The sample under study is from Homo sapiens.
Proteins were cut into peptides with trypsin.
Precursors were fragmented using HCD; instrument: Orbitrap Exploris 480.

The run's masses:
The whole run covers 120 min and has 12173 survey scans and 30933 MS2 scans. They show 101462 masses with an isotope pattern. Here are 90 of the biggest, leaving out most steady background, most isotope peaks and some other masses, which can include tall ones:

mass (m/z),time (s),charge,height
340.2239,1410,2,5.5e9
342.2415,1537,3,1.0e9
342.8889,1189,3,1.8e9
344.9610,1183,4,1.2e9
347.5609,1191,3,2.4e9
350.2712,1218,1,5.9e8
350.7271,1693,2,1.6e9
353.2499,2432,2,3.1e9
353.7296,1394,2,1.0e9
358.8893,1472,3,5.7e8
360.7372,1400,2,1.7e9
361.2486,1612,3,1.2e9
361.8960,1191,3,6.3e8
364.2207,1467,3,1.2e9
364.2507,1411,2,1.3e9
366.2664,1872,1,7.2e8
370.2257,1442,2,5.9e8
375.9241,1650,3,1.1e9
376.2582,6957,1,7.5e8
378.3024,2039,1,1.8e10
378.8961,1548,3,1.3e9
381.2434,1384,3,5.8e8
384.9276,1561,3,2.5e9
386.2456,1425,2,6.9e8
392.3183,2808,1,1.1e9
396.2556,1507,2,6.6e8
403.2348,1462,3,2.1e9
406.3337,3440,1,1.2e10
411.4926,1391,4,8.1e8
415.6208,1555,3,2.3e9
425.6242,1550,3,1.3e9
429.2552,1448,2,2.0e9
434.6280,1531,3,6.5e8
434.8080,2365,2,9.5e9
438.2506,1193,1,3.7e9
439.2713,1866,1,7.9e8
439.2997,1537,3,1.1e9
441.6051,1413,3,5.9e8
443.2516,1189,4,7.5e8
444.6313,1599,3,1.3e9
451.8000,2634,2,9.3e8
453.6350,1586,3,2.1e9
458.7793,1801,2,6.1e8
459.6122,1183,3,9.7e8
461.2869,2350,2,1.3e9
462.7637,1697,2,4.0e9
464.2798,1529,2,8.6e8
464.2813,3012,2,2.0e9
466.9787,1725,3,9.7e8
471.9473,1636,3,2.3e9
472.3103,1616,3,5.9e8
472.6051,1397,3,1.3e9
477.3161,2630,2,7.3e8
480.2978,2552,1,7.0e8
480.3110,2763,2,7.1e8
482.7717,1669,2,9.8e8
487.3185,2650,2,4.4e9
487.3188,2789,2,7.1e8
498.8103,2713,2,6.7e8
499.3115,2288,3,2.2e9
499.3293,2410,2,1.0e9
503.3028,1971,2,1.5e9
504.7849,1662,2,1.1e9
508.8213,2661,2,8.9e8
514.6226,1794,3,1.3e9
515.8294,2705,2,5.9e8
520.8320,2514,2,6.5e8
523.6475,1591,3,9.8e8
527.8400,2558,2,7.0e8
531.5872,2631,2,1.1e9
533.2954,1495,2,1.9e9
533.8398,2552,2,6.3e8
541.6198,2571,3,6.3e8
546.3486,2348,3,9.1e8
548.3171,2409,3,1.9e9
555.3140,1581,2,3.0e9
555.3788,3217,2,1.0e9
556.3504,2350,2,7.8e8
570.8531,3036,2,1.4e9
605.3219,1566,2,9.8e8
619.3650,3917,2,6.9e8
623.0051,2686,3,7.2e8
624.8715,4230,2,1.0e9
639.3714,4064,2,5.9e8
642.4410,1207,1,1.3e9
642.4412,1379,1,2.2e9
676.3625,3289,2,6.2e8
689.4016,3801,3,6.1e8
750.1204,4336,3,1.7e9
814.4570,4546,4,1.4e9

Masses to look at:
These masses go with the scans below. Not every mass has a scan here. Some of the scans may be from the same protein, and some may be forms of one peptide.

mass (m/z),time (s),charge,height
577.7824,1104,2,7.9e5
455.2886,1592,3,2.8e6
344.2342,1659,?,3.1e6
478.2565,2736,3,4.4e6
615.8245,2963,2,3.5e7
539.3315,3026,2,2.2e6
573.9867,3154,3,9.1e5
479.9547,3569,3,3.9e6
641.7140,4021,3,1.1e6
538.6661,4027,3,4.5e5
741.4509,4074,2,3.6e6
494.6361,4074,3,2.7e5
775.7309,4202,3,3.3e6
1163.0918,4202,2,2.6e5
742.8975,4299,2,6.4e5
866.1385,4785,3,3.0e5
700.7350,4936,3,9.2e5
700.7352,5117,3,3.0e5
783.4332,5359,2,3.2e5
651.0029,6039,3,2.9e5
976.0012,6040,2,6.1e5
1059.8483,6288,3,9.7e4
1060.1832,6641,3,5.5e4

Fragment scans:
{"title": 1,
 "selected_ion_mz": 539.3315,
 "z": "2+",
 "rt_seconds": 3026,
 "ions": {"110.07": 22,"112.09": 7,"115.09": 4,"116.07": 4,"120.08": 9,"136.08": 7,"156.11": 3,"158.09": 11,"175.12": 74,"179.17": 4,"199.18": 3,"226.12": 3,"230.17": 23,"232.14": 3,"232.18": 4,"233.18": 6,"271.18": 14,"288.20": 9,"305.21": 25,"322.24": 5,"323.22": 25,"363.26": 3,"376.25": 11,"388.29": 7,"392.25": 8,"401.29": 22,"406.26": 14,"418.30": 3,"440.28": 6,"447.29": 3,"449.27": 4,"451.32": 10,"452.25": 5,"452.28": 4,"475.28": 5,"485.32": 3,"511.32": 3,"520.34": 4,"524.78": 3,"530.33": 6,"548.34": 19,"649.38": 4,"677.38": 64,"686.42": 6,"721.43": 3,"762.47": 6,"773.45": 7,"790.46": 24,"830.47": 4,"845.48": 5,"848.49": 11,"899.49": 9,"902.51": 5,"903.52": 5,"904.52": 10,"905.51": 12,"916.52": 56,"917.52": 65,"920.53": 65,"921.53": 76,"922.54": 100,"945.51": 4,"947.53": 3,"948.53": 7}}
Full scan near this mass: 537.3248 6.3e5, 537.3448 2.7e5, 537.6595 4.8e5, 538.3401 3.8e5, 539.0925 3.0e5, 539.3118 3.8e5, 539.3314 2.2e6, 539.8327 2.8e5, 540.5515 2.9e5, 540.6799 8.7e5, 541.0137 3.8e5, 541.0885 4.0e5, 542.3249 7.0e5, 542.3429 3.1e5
Candidate: [+304.2071]-SGVEIIR [confident, 98%]
Source protein: STAM-binding protein (STAMBP, O95630)
What each peak is:
immonium R-NH3: 112.09
y1-NH3: 158.09
y1: 175.12
y2-NH3: 271.18
y2: 288.20
cleaved tag: 305.21
b1: 392.25
y3: 401.29
b2: 449.27
a3: 520.34
y4: 530.33
b3: 548.34
a4: 649.38
b4: 677.38
y6: 686.42
a5: 762.47
b5: 790.46

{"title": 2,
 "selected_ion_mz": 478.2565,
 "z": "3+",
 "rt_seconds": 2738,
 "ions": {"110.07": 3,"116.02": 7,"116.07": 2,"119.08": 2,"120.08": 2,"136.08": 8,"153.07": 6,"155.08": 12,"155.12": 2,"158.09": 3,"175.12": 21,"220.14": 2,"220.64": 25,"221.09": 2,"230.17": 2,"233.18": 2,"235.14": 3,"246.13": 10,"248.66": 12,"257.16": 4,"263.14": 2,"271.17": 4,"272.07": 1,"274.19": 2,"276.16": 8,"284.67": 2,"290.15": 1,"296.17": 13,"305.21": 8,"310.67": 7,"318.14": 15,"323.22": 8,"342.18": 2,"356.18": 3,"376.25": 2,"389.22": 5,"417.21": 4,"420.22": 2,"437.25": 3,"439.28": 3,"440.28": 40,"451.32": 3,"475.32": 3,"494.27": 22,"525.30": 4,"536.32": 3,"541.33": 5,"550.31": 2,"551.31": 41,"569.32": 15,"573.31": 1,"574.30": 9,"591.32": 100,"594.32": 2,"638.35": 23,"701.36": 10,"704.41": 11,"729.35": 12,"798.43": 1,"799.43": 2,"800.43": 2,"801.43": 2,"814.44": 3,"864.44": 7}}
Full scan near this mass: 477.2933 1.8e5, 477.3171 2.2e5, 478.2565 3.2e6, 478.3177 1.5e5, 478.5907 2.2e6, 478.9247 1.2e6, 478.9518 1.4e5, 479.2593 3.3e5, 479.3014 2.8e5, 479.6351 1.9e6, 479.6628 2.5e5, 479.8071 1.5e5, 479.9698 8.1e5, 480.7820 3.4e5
Candidate: [+304.2071]-YTC[+57.0215]LPGYVR [confident, 99%]
Source protein: C4b-binding protein alpha chain (C4BPA, P04003)
What each peak is:
immonium Y: 136.08
int PG: 155.08
y1-NH3: 158.09
y1: 175.12
int GY: 221.09
int YV-CO: 235.14
y2-NH3: 257.16
int YV: 263.14
y2: 274.19
y5^2: 296.17
cleaved tag: 305.21
int PGY: 318.14
int PGYV: 417.21
y3-NH3: 420.22
y3: 437.25
a1: 440.28
y4: 494.27
a2: 541.33
b2-H2O: 551.31
b2: 569.32
y5-NH3: 574.30
y5: 591.32
a3: 701.36
y6: 704.41
b3: 729.35
y7: 864.44

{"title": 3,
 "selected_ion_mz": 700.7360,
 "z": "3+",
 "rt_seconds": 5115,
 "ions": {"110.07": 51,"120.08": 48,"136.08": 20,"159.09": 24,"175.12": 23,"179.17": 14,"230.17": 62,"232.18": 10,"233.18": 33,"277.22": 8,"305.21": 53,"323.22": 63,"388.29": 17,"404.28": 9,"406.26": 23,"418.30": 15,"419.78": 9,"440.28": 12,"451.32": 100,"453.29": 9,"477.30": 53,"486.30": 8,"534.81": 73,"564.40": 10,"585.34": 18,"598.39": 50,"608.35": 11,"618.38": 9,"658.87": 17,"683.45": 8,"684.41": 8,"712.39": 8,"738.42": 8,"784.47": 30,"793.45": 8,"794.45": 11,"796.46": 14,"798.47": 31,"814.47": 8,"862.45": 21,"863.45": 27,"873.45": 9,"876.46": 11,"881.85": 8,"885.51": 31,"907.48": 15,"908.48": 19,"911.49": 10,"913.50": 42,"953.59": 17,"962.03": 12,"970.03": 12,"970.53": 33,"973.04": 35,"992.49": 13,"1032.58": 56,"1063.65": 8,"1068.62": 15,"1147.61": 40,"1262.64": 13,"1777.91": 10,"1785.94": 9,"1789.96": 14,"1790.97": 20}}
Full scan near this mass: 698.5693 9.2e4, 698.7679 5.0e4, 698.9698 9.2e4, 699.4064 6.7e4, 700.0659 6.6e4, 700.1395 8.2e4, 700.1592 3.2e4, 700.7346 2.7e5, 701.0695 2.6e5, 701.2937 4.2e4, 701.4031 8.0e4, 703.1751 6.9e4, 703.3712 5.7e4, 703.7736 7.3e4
Candidate: [+304.2071]-TK[+304.2071]N[+0.9840]DFTWFK[+304.2071] [confident, 99%]
Source protein: Complement factor H (CFH, P08603)
What each peak is:
immonium F: 120.08
immonium W: 159.09
cleaved tag: 305.21
b1: 406.26
b2^2: 419.78
y1: 451.32
b3^2: 477.30
b4^2: 534.81
y2: 598.39
b5^2: 608.35
b6^2: 658.87
y3: 784.47
y4: 885.51
b3: 953.59
y5: 1032.58
b4: 1068.62
y6: 1147.61
y7: 1262.64

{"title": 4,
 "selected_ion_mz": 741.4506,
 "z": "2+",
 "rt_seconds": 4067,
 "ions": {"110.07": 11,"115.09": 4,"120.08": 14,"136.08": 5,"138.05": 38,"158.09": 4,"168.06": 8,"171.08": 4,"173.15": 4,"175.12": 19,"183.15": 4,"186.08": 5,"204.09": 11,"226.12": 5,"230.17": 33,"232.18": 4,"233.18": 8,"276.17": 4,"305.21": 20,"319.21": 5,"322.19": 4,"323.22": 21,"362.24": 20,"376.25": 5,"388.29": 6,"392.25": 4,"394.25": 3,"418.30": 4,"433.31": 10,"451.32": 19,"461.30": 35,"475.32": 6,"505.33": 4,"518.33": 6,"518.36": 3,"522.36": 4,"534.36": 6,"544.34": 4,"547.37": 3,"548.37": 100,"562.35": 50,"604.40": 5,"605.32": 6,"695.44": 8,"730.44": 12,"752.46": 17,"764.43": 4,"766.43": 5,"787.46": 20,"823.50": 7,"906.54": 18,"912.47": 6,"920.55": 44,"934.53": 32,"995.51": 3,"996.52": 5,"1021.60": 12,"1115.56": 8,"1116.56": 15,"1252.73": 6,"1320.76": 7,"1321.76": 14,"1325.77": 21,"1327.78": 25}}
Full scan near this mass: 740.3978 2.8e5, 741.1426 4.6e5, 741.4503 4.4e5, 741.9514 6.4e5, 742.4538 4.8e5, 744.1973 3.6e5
Candidate: [+304.2071]-GVTPAGFPK[+304.2071] [confident, 99%]
Source protein: Palladin (PALLD, Q8WX93)
What each peak is:
immonium F: 120.08
int PAG: 226.12
cleaved tag: 305.21
b1: 362.24
a2: 433.31
y1: 451.32
b2: 461.30
a3: 534.36
b3-H2O: 544.34
y2: 548.37
b3: 562.35
y3: 695.44
b5: 730.44
y4: 752.46
b6: 787.46
y5: 823.50
a7: 906.54
y6: 920.55
b7: 934.53
y7: 1021.60

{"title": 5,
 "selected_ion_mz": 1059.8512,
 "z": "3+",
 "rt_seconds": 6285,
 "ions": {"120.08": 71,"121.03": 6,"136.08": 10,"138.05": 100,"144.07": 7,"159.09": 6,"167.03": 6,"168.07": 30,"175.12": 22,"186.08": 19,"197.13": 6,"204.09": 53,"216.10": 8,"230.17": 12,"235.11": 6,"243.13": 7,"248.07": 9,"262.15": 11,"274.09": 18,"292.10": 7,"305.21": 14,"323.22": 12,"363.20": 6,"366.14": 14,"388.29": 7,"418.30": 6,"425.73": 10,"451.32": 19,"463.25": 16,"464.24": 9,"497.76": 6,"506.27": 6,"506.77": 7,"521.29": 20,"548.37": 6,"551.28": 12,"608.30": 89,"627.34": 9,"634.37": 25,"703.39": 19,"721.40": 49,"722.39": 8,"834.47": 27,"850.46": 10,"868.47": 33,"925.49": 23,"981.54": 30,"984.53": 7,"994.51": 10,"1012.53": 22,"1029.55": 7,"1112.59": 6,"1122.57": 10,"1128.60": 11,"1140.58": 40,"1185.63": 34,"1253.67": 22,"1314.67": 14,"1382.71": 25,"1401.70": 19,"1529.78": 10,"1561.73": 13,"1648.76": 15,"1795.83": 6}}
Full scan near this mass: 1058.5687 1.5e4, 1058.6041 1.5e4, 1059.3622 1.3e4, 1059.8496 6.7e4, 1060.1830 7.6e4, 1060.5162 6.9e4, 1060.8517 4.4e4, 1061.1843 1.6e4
Candidate: [+304.2071]-TDLSFGSQIEFSC[+57.0215]SEGFFLIGSTTSR [confident, 99%]
Source protein: C4b-binding protein alpha chain (C4BPA, P04003)
What each peak is:
immonium F: 120.08
y1: 175.12
int SQ: 216.10
int SF: 235.11
int IE: 243.13
int SC[+57.0215]: 248.07
y2: 262.15
cleaved tag: 305.21
y3: 363.20
y4: 464.24
b2: 521.29
y5: 551.28
y6: 608.30
b3: 634.37
b4-H2O: 703.39
b4: 721.40
y8: 834.47
b5-H2O: 850.46
b5: 868.47
b6: 925.49
y9: 981.54
a7: 984.53
b7-H2O: 994.51
b7: 1012.53
a8: 1112.59
b8-H2O: 1122.57
y10: 1128.60
b8: 1140.58
y11: 1185.63
b9: 1253.67
y12: 1314.67
b10: 1382.71
y13: 1401.70
b11: 1529.78
y14: 1561.73
y15: 1648.76
y16: 1795.83

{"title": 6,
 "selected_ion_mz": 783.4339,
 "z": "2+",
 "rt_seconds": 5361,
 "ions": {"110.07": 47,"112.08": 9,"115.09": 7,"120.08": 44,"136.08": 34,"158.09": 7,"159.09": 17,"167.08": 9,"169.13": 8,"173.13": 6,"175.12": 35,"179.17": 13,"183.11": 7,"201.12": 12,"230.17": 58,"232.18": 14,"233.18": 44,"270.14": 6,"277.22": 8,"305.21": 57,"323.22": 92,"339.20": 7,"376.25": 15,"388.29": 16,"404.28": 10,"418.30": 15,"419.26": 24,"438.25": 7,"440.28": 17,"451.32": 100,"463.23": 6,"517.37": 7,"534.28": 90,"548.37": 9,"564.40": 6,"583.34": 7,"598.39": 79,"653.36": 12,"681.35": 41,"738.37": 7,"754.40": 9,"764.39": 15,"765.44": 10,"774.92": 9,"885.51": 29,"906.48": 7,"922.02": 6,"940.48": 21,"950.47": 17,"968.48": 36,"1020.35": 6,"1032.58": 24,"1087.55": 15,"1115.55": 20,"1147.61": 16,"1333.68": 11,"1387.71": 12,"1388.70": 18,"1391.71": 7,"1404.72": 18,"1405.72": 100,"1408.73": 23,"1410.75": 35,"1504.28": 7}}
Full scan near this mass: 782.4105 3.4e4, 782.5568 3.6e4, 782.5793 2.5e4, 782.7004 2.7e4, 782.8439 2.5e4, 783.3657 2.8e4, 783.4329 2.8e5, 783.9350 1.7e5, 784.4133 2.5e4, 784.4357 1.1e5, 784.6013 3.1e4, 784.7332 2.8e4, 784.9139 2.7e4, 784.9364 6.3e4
Against scan 3, the neutral mass is about 534.33 Da lighter. The peaks in common include scan 3's y1, y2, y4, y5 and y6. Moved by the same mass: scan 3's b3 to 419.26 (b1 here), b4 to 534.28 (b2 here).
Candidate: [+304.2071]-NDFTWFK[+304.2071] [probable, 95%]
Source protein: Complement factor H (CFH, P08603)
What each peak is:
immonium F: 120.08
immonium W: 159.09
cleaved tag: 305.21
b1: 419.26
y1: 451.32
b2: 534.28
y2: 598.39
a3: 653.36
b3: 681.35
b4-H2O: 764.39
parent-NH3^2: 774.92
y4: 885.51
a5: 940.48
b5-H2O: 950.47
b5: 968.48
y5: 1032.58
a6: 1087.55
b6: 1115.55
y6: 1147.61

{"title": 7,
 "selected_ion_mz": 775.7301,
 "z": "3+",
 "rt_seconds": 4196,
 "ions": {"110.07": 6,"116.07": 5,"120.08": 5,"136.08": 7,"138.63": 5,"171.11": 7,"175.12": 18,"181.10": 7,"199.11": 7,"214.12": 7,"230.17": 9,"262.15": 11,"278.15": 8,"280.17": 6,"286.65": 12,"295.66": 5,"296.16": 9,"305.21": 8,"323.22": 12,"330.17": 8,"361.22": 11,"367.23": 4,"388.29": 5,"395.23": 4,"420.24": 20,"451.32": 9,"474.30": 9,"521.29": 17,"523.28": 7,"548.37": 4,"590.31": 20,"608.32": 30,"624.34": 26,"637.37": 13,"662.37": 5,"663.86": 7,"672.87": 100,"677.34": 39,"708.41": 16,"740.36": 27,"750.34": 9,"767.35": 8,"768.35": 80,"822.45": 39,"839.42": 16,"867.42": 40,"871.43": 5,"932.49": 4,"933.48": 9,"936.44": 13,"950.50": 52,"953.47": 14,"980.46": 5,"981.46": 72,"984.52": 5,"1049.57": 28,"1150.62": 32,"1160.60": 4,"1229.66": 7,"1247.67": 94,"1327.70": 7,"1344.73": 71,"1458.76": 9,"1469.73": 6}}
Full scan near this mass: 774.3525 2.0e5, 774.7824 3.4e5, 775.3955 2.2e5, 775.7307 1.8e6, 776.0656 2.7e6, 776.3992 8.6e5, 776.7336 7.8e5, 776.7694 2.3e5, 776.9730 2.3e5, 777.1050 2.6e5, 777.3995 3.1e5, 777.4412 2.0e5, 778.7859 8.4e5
Candidate: [+304.2071]-DTSC[+57.0215]VNPPTVQNAYIVSR [confident, 99%]
Source protein: Complement factor H (CFH, P08603)
What each peak is:
immonium Y: 136.08
int PT-CO: 171.11
y1: 175.12
int PT-H2O: 181.10
int PT: 199.11
int VN: 214.12
y2: 262.15
int PPT-H2O: 278.15
int PPT: 296.16
cleaved tag: 305.21
y3: 361.22
int PPTV: 395.23
b1: 420.24
y4: 474.30
b2: 521.29
int PPTVQ: 523.28
b3-H2O: 590.31
b3: 608.32
y11^2: 624.34
y5: 637.37
y12-H2O^2: 663.86
y12^2: 672.87
y6: 708.41
a4: 740.36
b4-H2O: 750.34
b4: 768.35
y7: 822.45
a5: 839.42
b5: 867.42
y8-H2O: 932.49
y8-NH3: 933.48
y8: 950.50
a6: 953.47
b6: 981.46
y9: 1049.57
y10: 1150.62
y11-H2O: 1229.66
y11: 1247.67
y12-NH3: 1327.70
y12: 1344.73
y13: 1458.76

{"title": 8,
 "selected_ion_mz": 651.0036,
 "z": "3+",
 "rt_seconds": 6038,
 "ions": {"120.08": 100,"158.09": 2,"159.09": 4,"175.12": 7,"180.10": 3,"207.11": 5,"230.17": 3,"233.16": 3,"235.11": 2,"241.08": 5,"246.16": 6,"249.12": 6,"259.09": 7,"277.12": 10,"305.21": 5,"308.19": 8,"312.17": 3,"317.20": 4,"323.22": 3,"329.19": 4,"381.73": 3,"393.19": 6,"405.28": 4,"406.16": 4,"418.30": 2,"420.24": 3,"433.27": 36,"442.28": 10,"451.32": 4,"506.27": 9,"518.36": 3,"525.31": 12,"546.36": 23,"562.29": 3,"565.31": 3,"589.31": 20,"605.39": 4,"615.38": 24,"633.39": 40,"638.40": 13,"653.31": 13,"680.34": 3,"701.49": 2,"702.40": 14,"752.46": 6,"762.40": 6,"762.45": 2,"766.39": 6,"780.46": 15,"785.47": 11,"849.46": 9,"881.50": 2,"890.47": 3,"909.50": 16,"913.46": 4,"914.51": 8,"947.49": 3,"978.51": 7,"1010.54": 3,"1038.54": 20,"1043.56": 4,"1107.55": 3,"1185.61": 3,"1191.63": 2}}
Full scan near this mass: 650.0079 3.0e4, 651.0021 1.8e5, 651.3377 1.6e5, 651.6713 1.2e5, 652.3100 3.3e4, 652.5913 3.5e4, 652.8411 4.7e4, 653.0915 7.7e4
Candidate: [+304.2071]-QLSFEEFIM[+15.9949]LM[+15.9949]AR [confident, 99%]
Source protein: Protein S100-A9 (S100A9, P06702)
What each peak is:
immonium F: 120.08
y1-NH3: 158.09
y1: 175.12
int SF-CO: 207.11
int SF: 235.11
int EE-H2O: 241.08
y2: 246.16
int FE-CO: 249.12
int EE: 259.09
int FE: 277.12
cleaved tag: 305.21
y3-CH4SO: 329.19
y3: 393.19
a1: 405.28
int FEE: 406.16
b1: 433.27
y4-CH4SO: 442.28
y4: 506.27
a2: 518.36
b2: 546.36
y5-CH4SO: 589.31
a3: 605.39
b3-H2O: 615.38
b3: 633.39
y5: 653.31
y6-CH4SO: 702.40
a4: 752.46
b4-H2O: 762.45
y6: 766.39
b4: 780.46
y7-CH4SO: 849.46
a5: 881.50
b5: 909.50
y7: 913.46
y8-CH4SO: 978.51
a6: 1010.54
b6: 1038.54
y9-CH4SO: 1107.55
b7: 1185.61

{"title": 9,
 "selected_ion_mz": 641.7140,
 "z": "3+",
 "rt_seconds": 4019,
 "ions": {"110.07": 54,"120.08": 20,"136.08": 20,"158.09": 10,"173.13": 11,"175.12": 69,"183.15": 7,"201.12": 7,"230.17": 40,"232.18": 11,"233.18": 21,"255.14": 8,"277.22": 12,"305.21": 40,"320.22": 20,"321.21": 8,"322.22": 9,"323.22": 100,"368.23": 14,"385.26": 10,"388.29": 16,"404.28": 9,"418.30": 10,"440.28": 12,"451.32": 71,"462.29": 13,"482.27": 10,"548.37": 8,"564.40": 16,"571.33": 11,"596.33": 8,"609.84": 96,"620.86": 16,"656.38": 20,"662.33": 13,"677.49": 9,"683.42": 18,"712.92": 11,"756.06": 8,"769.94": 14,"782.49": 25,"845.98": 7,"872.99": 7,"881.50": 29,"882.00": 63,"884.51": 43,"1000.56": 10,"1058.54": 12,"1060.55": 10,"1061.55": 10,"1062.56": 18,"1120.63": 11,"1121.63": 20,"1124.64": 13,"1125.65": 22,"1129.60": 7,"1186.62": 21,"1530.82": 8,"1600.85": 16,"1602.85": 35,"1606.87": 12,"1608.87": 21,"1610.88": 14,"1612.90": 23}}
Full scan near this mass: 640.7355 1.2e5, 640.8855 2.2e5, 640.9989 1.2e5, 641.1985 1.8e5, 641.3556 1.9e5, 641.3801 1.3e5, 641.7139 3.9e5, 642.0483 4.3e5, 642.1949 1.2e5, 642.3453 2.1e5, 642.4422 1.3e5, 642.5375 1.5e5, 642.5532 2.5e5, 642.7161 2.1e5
Candidate: [+304.2071]-K[+304.2071]GEW[+31.9898]VALNPLR [probable, 90%]
Source protein: Complement factor H (CFH, P08603)
What each peak is:
y1-NH3: 158.09
y1: 175.12
cleaved tag: 305.21
y3-NH3: 368.23
y3: 385.26
b3^2: 462.29
y4-NH3: 482.27
b4^2: 571.33
b5^2: 620.86
b6^2: 656.38
y6: 683.42
b7^2: 712.92
b8^2: 769.94
y7: 782.49
y8: 1000.56
y9: 1129.60
y10: 1186.62

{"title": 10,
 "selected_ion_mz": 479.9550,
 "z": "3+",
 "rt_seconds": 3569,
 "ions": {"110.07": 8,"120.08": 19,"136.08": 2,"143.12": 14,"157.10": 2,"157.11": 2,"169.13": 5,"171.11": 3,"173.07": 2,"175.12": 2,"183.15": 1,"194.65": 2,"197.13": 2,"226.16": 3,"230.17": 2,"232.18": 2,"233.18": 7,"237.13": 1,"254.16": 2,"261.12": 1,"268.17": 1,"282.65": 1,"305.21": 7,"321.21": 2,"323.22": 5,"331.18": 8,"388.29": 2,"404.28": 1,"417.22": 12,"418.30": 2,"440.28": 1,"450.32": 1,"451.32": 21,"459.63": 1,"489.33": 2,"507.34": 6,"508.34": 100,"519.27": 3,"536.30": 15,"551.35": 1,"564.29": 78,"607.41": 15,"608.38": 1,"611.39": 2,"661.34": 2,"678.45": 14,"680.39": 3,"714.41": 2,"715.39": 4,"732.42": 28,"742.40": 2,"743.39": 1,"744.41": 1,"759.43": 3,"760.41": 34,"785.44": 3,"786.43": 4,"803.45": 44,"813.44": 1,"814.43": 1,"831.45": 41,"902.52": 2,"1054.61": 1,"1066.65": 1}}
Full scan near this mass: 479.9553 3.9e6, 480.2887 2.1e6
Candidate: RPYFPVAVGK[+304.2071] [confident, 99%]
Source protein: Complement factor H (CFH, P08603) (or a close relative)
What each peak is:
immonium F: 120.08
immonium Y: 136.08
int VA-CO: 143.12
int VG: 157.10
int PV-CO: 169.13
int VA: 171.11
int PV: 197.13
y1^2: 226.16
b2-NH3: 237.13
b2: 254.16
int PY: 261.12
int PVA: 268.17
b4^2: 282.65
cleaved tag: 305.21
b5^2: 331.18
b3: 417.22
y1: 451.32
y2: 508.34
a4: 536.30
b4: 564.29
y3: 607.41
b5: 661.34
y4: 678.45
a6: 732.42
b6-H2O: 742.40
b6-NH3: 743.39
b6: 760.41
a7: 803.45
b7-H2O: 813.44
b7-NH3: 814.43
b7: 831.45

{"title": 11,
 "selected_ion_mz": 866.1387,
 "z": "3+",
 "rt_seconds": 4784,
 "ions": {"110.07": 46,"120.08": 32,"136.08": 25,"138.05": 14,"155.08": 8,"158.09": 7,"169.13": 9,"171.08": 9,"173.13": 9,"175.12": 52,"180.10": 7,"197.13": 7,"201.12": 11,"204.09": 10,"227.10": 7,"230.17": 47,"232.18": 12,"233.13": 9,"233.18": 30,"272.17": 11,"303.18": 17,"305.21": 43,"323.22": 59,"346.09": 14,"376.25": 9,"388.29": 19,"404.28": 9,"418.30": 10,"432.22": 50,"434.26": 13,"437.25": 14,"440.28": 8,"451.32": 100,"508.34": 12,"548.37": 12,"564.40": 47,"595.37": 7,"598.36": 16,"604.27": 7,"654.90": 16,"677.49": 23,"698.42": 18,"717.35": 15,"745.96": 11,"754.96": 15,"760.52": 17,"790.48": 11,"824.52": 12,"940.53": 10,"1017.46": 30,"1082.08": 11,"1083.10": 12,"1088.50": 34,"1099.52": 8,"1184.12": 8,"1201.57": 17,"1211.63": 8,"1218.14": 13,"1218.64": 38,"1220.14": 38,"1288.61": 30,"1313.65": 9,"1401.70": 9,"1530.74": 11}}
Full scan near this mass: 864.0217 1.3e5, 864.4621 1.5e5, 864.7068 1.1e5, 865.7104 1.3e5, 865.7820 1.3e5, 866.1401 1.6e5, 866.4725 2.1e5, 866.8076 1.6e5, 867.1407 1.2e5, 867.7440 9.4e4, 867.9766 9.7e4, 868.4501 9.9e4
Candidate: [+304.2071]-ESLK[+304.2071]ELSLAGNELGDEGAR [confident, 99%]
Source protein: Ribonuclease inhibitor (RNH1, P13489)
What each peak is:
y1-NH3: 158.09
y1: 175.12
y3: 303.18
cleaved tag: 305.21
y4: 432.22
b1: 434.26
b5^2: 598.36
y6: 604.27
b6^2: 654.90
b7^2: 698.42
y7: 717.35
b8-H2O^2: 745.96
b8^2: 754.96
b9^2: 790.48
b12^2: 940.53
y10: 1017.46
y18^2: 1082.08
b15^2: 1083.10
y11: 1088.50
y12: 1201.57
y13: 1288.61
y14: 1401.70
y15: 1530.74

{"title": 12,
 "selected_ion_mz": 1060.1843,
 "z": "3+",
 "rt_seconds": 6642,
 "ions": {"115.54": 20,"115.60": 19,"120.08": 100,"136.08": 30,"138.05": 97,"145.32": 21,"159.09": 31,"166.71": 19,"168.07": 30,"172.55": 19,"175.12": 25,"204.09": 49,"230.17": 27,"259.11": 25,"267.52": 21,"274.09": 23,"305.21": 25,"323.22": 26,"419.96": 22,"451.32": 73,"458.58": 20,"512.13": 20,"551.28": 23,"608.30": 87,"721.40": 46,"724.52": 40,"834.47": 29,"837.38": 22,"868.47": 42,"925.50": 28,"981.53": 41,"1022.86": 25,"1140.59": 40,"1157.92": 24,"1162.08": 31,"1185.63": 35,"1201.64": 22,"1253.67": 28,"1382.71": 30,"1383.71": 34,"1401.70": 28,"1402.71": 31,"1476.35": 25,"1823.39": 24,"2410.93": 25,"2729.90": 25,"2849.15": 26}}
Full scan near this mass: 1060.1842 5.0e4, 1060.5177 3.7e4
Candidate: [+304.2071]-TDLSFGSQIEFSC[+57.0215]SEGFFLIGSTTSR with an M+1 precursor [confident, 99%]
Source protein: C4b-binding protein alpha chain (C4BPA, P04003)
What each peak is:
immonium F: 120.08
y1: 175.12
cleaved tag: 305.21
y5: 551.28
y6: 608.30
b4: 721.40
y8: 834.47
b5: 868.47
b6: 925.50
y9: 981.53
b8: 1140.59
y11: 1185.63
b9: 1253.67
b10: 1382.71
b10+i: 1383.71
y13: 1401.70
y13+i: 1402.71

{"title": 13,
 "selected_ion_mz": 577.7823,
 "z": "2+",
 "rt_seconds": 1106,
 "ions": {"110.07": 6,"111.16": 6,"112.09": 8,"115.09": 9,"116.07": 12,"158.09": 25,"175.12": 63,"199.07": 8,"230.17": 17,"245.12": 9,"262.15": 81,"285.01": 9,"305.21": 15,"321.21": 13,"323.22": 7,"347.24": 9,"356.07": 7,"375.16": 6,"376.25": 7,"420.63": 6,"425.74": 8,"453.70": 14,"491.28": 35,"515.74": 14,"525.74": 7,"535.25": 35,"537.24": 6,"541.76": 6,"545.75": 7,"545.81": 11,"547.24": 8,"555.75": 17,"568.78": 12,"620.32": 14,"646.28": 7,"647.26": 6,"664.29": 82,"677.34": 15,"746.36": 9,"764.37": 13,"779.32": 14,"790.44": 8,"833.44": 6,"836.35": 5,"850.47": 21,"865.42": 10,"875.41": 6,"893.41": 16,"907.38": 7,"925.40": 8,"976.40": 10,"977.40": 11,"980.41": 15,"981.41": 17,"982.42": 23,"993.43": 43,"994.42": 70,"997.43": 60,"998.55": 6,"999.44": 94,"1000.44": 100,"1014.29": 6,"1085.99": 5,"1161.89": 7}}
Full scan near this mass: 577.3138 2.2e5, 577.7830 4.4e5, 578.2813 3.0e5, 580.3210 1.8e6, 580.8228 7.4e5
Candidate: [+304.2071]-ADEGSESR [confident, 99%]
Source protein: Intron Large complex component GCFC2 (GCFC2, P16383)
What each peak is:
immonium R-NH3: 112.09
y1-NH3: 158.09
y1: 175.12
y2-NH3: 245.12
y2: 262.15
cleaved tag: 305.21
b1: 376.25
b2: 491.28
y5: 535.25
parent-H2O^2: 568.78
b3: 620.32
y6-H2O: 646.28
y6-NH3: 647.26
y6: 664.29
b4: 677.34
b5-H2O: 746.36
b5: 764.37
y7: 779.32
a6: 865.42
b6-H2O: 875.41
b6: 893.41

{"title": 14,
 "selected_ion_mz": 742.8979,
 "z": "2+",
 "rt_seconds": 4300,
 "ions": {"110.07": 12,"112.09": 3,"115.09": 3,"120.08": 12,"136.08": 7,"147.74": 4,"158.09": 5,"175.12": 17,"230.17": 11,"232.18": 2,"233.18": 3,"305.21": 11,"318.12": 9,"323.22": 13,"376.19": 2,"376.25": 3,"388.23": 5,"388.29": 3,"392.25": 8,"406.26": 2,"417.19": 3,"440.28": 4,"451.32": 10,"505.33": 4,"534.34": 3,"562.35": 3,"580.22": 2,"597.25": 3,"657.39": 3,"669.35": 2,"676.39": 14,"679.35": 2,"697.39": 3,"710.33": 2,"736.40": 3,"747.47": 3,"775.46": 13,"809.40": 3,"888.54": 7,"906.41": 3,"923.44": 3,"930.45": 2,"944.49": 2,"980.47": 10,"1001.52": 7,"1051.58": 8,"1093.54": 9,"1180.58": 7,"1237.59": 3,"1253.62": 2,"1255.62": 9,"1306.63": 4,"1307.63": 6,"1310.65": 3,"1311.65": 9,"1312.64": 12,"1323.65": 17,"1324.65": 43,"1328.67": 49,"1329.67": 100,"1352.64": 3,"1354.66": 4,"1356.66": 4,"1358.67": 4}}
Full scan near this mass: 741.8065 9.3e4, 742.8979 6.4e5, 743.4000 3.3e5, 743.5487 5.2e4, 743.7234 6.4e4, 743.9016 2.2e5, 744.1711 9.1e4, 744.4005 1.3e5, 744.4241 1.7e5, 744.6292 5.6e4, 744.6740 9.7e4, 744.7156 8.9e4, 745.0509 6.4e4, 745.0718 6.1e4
Candidate: [+304.2071]-SLGNVIM[+31.9898]VC[+57.0215]R [probable, 90%]
Source protein: Complement factor H (CFH, P08603)
What each peak is:
immonium R-NH3: 112.09
y1-NH3: 158.09
y1: 175.12
cleaved tag: 305.21
y2-NH3: 318.12
int VIM[+31.9898]: 376.19
b1: 392.25
y3-NH3: 417.19
b2: 505.33
b3: 562.35
y4-NH3: 580.22
y4: 597.25
b4: 676.39
y5: 710.33
a5: 747.47
b5: 775.46
y6: 809.40
b6: 888.54
y7-NH3: 906.41
y7: 923.44
y8: 980.47
b7: 1051.58
y9: 1093.54

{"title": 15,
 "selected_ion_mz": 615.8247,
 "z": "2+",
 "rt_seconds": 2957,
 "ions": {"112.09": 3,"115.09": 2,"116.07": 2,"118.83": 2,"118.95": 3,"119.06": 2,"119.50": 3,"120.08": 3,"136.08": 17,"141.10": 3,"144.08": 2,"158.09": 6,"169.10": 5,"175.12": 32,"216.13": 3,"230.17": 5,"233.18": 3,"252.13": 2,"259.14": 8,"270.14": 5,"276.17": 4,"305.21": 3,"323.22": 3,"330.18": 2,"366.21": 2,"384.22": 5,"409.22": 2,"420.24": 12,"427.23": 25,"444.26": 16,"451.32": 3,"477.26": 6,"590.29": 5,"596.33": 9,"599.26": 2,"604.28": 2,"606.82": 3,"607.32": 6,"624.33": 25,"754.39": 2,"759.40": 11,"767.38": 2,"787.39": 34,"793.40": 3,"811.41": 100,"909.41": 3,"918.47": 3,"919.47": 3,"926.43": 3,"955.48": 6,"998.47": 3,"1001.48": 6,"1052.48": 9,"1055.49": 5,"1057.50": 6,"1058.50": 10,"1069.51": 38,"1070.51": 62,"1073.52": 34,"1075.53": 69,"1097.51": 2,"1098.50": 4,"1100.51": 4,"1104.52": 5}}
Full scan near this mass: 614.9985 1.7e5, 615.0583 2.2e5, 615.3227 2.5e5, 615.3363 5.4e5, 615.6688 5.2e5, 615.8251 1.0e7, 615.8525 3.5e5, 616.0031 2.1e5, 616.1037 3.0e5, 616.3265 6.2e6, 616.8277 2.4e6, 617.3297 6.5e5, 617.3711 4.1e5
Candidate: [+304.2071]-N[+0.9840]GFYPATR [confident, 99%]
Source protein: Complement factor H (CFH, P08603)
What each peak is:
immonium R-NH3: 112.09
immonium F: 120.08
immonium Y: 136.08
int PA-CO: 141.10
y1-NH3: 158.09
int PA: 169.10
y1: 175.12
int PAT-H2O: 252.13
y2-NH3: 259.14
int PAT: 270.14
y2: 276.17
cleaved tag: 305.21
y3-NH3: 330.18
b1: 420.24
y4-NH3: 427.23
y4: 444.26
b2: 477.26
y5-NH3: 590.29
a3: 596.33
parent-H2O^2: 606.82
y5: 607.32
b3: 624.33
y6: 754.39
a4: 759.40
b4: 787.39
y7-H2O: 793.40
y7: 811.41
b6: 955.48

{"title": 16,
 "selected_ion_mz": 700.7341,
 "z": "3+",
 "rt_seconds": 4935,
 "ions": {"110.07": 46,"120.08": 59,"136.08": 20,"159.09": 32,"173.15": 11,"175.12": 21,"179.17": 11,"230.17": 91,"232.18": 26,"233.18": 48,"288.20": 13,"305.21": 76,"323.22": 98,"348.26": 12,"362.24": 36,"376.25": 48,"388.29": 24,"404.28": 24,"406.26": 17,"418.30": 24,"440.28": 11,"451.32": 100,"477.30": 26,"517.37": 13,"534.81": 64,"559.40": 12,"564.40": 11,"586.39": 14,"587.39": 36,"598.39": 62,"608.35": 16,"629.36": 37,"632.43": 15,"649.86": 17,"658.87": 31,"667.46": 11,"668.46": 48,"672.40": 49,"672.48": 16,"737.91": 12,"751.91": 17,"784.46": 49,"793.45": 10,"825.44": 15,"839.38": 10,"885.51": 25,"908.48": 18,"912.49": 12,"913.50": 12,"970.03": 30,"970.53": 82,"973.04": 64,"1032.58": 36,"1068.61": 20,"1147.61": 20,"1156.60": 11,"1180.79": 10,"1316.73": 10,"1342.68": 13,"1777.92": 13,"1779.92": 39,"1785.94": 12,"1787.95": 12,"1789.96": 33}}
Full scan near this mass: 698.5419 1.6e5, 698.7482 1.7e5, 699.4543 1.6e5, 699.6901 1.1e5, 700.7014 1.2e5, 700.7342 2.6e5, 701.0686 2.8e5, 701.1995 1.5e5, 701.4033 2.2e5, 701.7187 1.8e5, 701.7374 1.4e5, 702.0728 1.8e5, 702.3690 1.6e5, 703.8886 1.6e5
Same precursor as scan 3, but 3 min earlier. Recurring here: that scan's b5^2, b6^2, y1, y2, y3, y4, y5 and y6.
Candidate: [+304.2071]-TK[+304.2071]N[+0.9840]DFTWFK[+304.2071] [confident, 99%]
Source protein: Complement factor H (CFH, P08603)
What each peak is:
immonium F: 120.08
immonium W: 159.09
cleaved tag: 305.21
b1: 406.26
y1: 451.32
b3^2: 477.30
b4^2: 534.81
y2: 598.39
b5^2: 608.35
b6-H2O^2: 649.86
b6^2: 658.87
b7^2: 751.91
y3: 784.46
b8^2: 825.44
y4: 885.51
y5: 1032.58
b4: 1068.61
y6: 1147.61
b6: 1316.73

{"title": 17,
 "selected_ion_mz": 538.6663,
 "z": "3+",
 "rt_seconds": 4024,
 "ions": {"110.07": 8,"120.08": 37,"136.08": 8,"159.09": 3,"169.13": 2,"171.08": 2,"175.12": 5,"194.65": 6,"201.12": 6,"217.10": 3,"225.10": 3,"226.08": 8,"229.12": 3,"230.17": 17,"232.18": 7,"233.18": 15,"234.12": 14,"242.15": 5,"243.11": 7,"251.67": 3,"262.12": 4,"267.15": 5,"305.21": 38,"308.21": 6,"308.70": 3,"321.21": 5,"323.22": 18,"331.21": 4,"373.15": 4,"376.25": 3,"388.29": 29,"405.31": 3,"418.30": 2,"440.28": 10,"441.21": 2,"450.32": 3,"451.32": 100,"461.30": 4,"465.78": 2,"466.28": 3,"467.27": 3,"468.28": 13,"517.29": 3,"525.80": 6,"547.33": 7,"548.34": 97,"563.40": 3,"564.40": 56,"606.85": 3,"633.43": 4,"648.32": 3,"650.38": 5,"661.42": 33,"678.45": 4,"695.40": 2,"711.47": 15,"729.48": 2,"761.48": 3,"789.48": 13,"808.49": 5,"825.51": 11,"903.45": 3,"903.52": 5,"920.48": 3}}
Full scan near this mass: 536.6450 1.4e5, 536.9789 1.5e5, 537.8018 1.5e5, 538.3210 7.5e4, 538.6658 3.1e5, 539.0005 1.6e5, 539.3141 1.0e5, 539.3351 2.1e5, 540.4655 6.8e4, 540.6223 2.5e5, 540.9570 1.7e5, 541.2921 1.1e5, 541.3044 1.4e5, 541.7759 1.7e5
Candidate: K[+304.2071]DLQNFLK[+304.2071] [probable, 85%]
Source protein: Protein S100-A9 (S100A9, P06702)
What each peak is:
immonium F: 120.08
int DL-CO: 201.12
int DL: 229.12
int NF-CO: 234.12
int LQ: 242.15
int QN: 243.11
int NF: 262.12
cleaved tag: 305.21
b3^2: 331.21
a1: 405.31
y1: 451.32
b6-NH3^2: 517.29
b6^2: 525.80
b2: 548.34
y2: 564.40
a3: 633.43
b3: 661.42
y3: 711.47
a4: 761.48
b4: 789.48
y4-NH3: 808.49
y4: 825.51
b5: 903.52

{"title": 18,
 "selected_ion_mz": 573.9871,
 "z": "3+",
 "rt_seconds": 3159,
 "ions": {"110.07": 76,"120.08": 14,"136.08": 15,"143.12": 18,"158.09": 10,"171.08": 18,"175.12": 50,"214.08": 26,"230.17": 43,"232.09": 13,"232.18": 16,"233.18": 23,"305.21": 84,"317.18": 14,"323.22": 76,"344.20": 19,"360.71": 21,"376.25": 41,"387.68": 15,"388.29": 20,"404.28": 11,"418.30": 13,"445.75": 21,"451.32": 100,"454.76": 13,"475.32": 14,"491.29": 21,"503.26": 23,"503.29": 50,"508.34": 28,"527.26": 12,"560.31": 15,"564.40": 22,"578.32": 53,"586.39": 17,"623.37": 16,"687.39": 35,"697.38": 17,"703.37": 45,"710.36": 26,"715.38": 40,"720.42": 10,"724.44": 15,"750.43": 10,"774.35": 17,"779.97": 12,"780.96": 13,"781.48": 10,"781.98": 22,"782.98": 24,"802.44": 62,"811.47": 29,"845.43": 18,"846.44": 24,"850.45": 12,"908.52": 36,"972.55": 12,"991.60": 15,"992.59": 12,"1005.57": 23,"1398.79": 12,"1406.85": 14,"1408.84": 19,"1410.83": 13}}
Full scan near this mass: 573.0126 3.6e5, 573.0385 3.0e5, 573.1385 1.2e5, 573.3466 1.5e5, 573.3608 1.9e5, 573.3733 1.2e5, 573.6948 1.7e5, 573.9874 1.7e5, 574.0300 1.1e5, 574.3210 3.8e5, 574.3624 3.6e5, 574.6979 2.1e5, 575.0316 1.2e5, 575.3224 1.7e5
Candidate: [+304.2071]-WSHPPSC[+57.0215]IK[+304.2071] [confident, 99%]
Source protein: Complement factor H (CFH, P08603)
What each peak is:
immonium H: 110.07
cleaved tag: 305.21
y1: 451.32
y5^2: 454.76
b1: 491.29
y6^2: 503.29
b2-H2O: 560.31
y2: 564.40
b2: 578.32
a3: 687.39
b3-H2O: 697.38
b3: 715.38
y3: 724.44
y4: 811.47
y5: 908.52
y6: 1005.57

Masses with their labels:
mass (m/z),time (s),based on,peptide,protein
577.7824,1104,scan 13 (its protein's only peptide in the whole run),[+304.2071]-ADEGSESR,GCFC2 (rests on one peptide)
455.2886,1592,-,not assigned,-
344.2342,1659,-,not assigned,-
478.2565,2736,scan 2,[+304.2071]-YTC[+57.0215]LPGYVR,C4BPA
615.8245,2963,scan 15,[+304.2071]-N[+0.9840]GFYPATR,CFH
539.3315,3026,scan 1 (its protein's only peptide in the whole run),[+304.2071]-SGVEIIR,STAMBP (rests on one peptide)
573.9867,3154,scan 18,[+304.2071]-WSHPPSC[+57.0215]IK[+304.2071],CFH
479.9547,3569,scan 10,RPYFPVAVGK[+304.2071],CFH (or a close relative)
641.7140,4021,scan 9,[+304.2071]-K[+304.2071]GEW[+31.9898]VALNPLR,CFH
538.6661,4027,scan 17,K[+304.2071]DLQNFLK[+304.2071],S100A9
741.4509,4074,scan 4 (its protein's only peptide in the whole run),[+304.2071]-GVTPAGFPK[+304.2071],PALLD (rests on one peptide)
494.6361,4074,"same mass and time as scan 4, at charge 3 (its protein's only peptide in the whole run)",[+304.2071]-GVTPAGFPK[+304.2071],PALLD (rests on one peptide)
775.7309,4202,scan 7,[+304.2071]-DTSC[+57.0215]VNPPTVQNAYIVSR,CFH
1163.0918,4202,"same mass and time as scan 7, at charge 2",[+304.2071]-DTSC[+57.0215]VNPPTVQNAYIVSR,CFH
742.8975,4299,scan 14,[+304.2071]-SLGNVIM[+31.9898]VC[+57.0215]R,CFH
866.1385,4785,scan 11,[+304.2071]-ESLK[+304.2071]ELSLAGNELGDEGAR,RNH1
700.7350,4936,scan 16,[+304.2071]-TK[+304.2071]N[+0.9840]DFTWFK[+304.2071],CFH
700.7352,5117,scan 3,[+304.2071]-TK[+304.2071]N[+0.9840]DFTWFK[+304.2071],CFH
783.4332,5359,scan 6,[+304.2071]-NDFTWFK[+304.2071],CFH
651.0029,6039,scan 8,[+304.2071]-QLSFEEFIM[+15.9949]LM[+15.9949]AR,S100A9
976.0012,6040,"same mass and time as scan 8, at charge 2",[+304.2071]-QLSFEEFIM[+15.9949]LM[+15.9949]AR,S100A9
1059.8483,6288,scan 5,[+304.2071]-TDLSFGSQIEFSC[+57.0215]SEGFFLIGSTTSR,C4BPA
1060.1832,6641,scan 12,[+304.2071]-TDLSFGSQIEFSC[+57.0215]SEGFFLIGSTTSR with an M+1 precursor,C4BPA

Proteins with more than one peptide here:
- Scans 2, 5 and 12: 2 peptides of C4b-binding protein alpha chain (C4BPA, P04003). These scans cover residues 79-87 and 128-153 of its 597 residues.
- Scans 3, 6, 7, 9, 10, 14, 15, 16 and 18: 8 peptides of Complement factor H (CFH, P08603). These scans cover residues 58-78, 296-303, 342-351, 519-527, 978-986 and 1045-1062 of its 1231 residues. 1 of the peptides could also come from a close relative.
- Scans 8 and 17: 2 peptides of Protein S100-A9 (S100A9, P06702). These scans cover residues 43-50 and 73-85 of its 114 residues.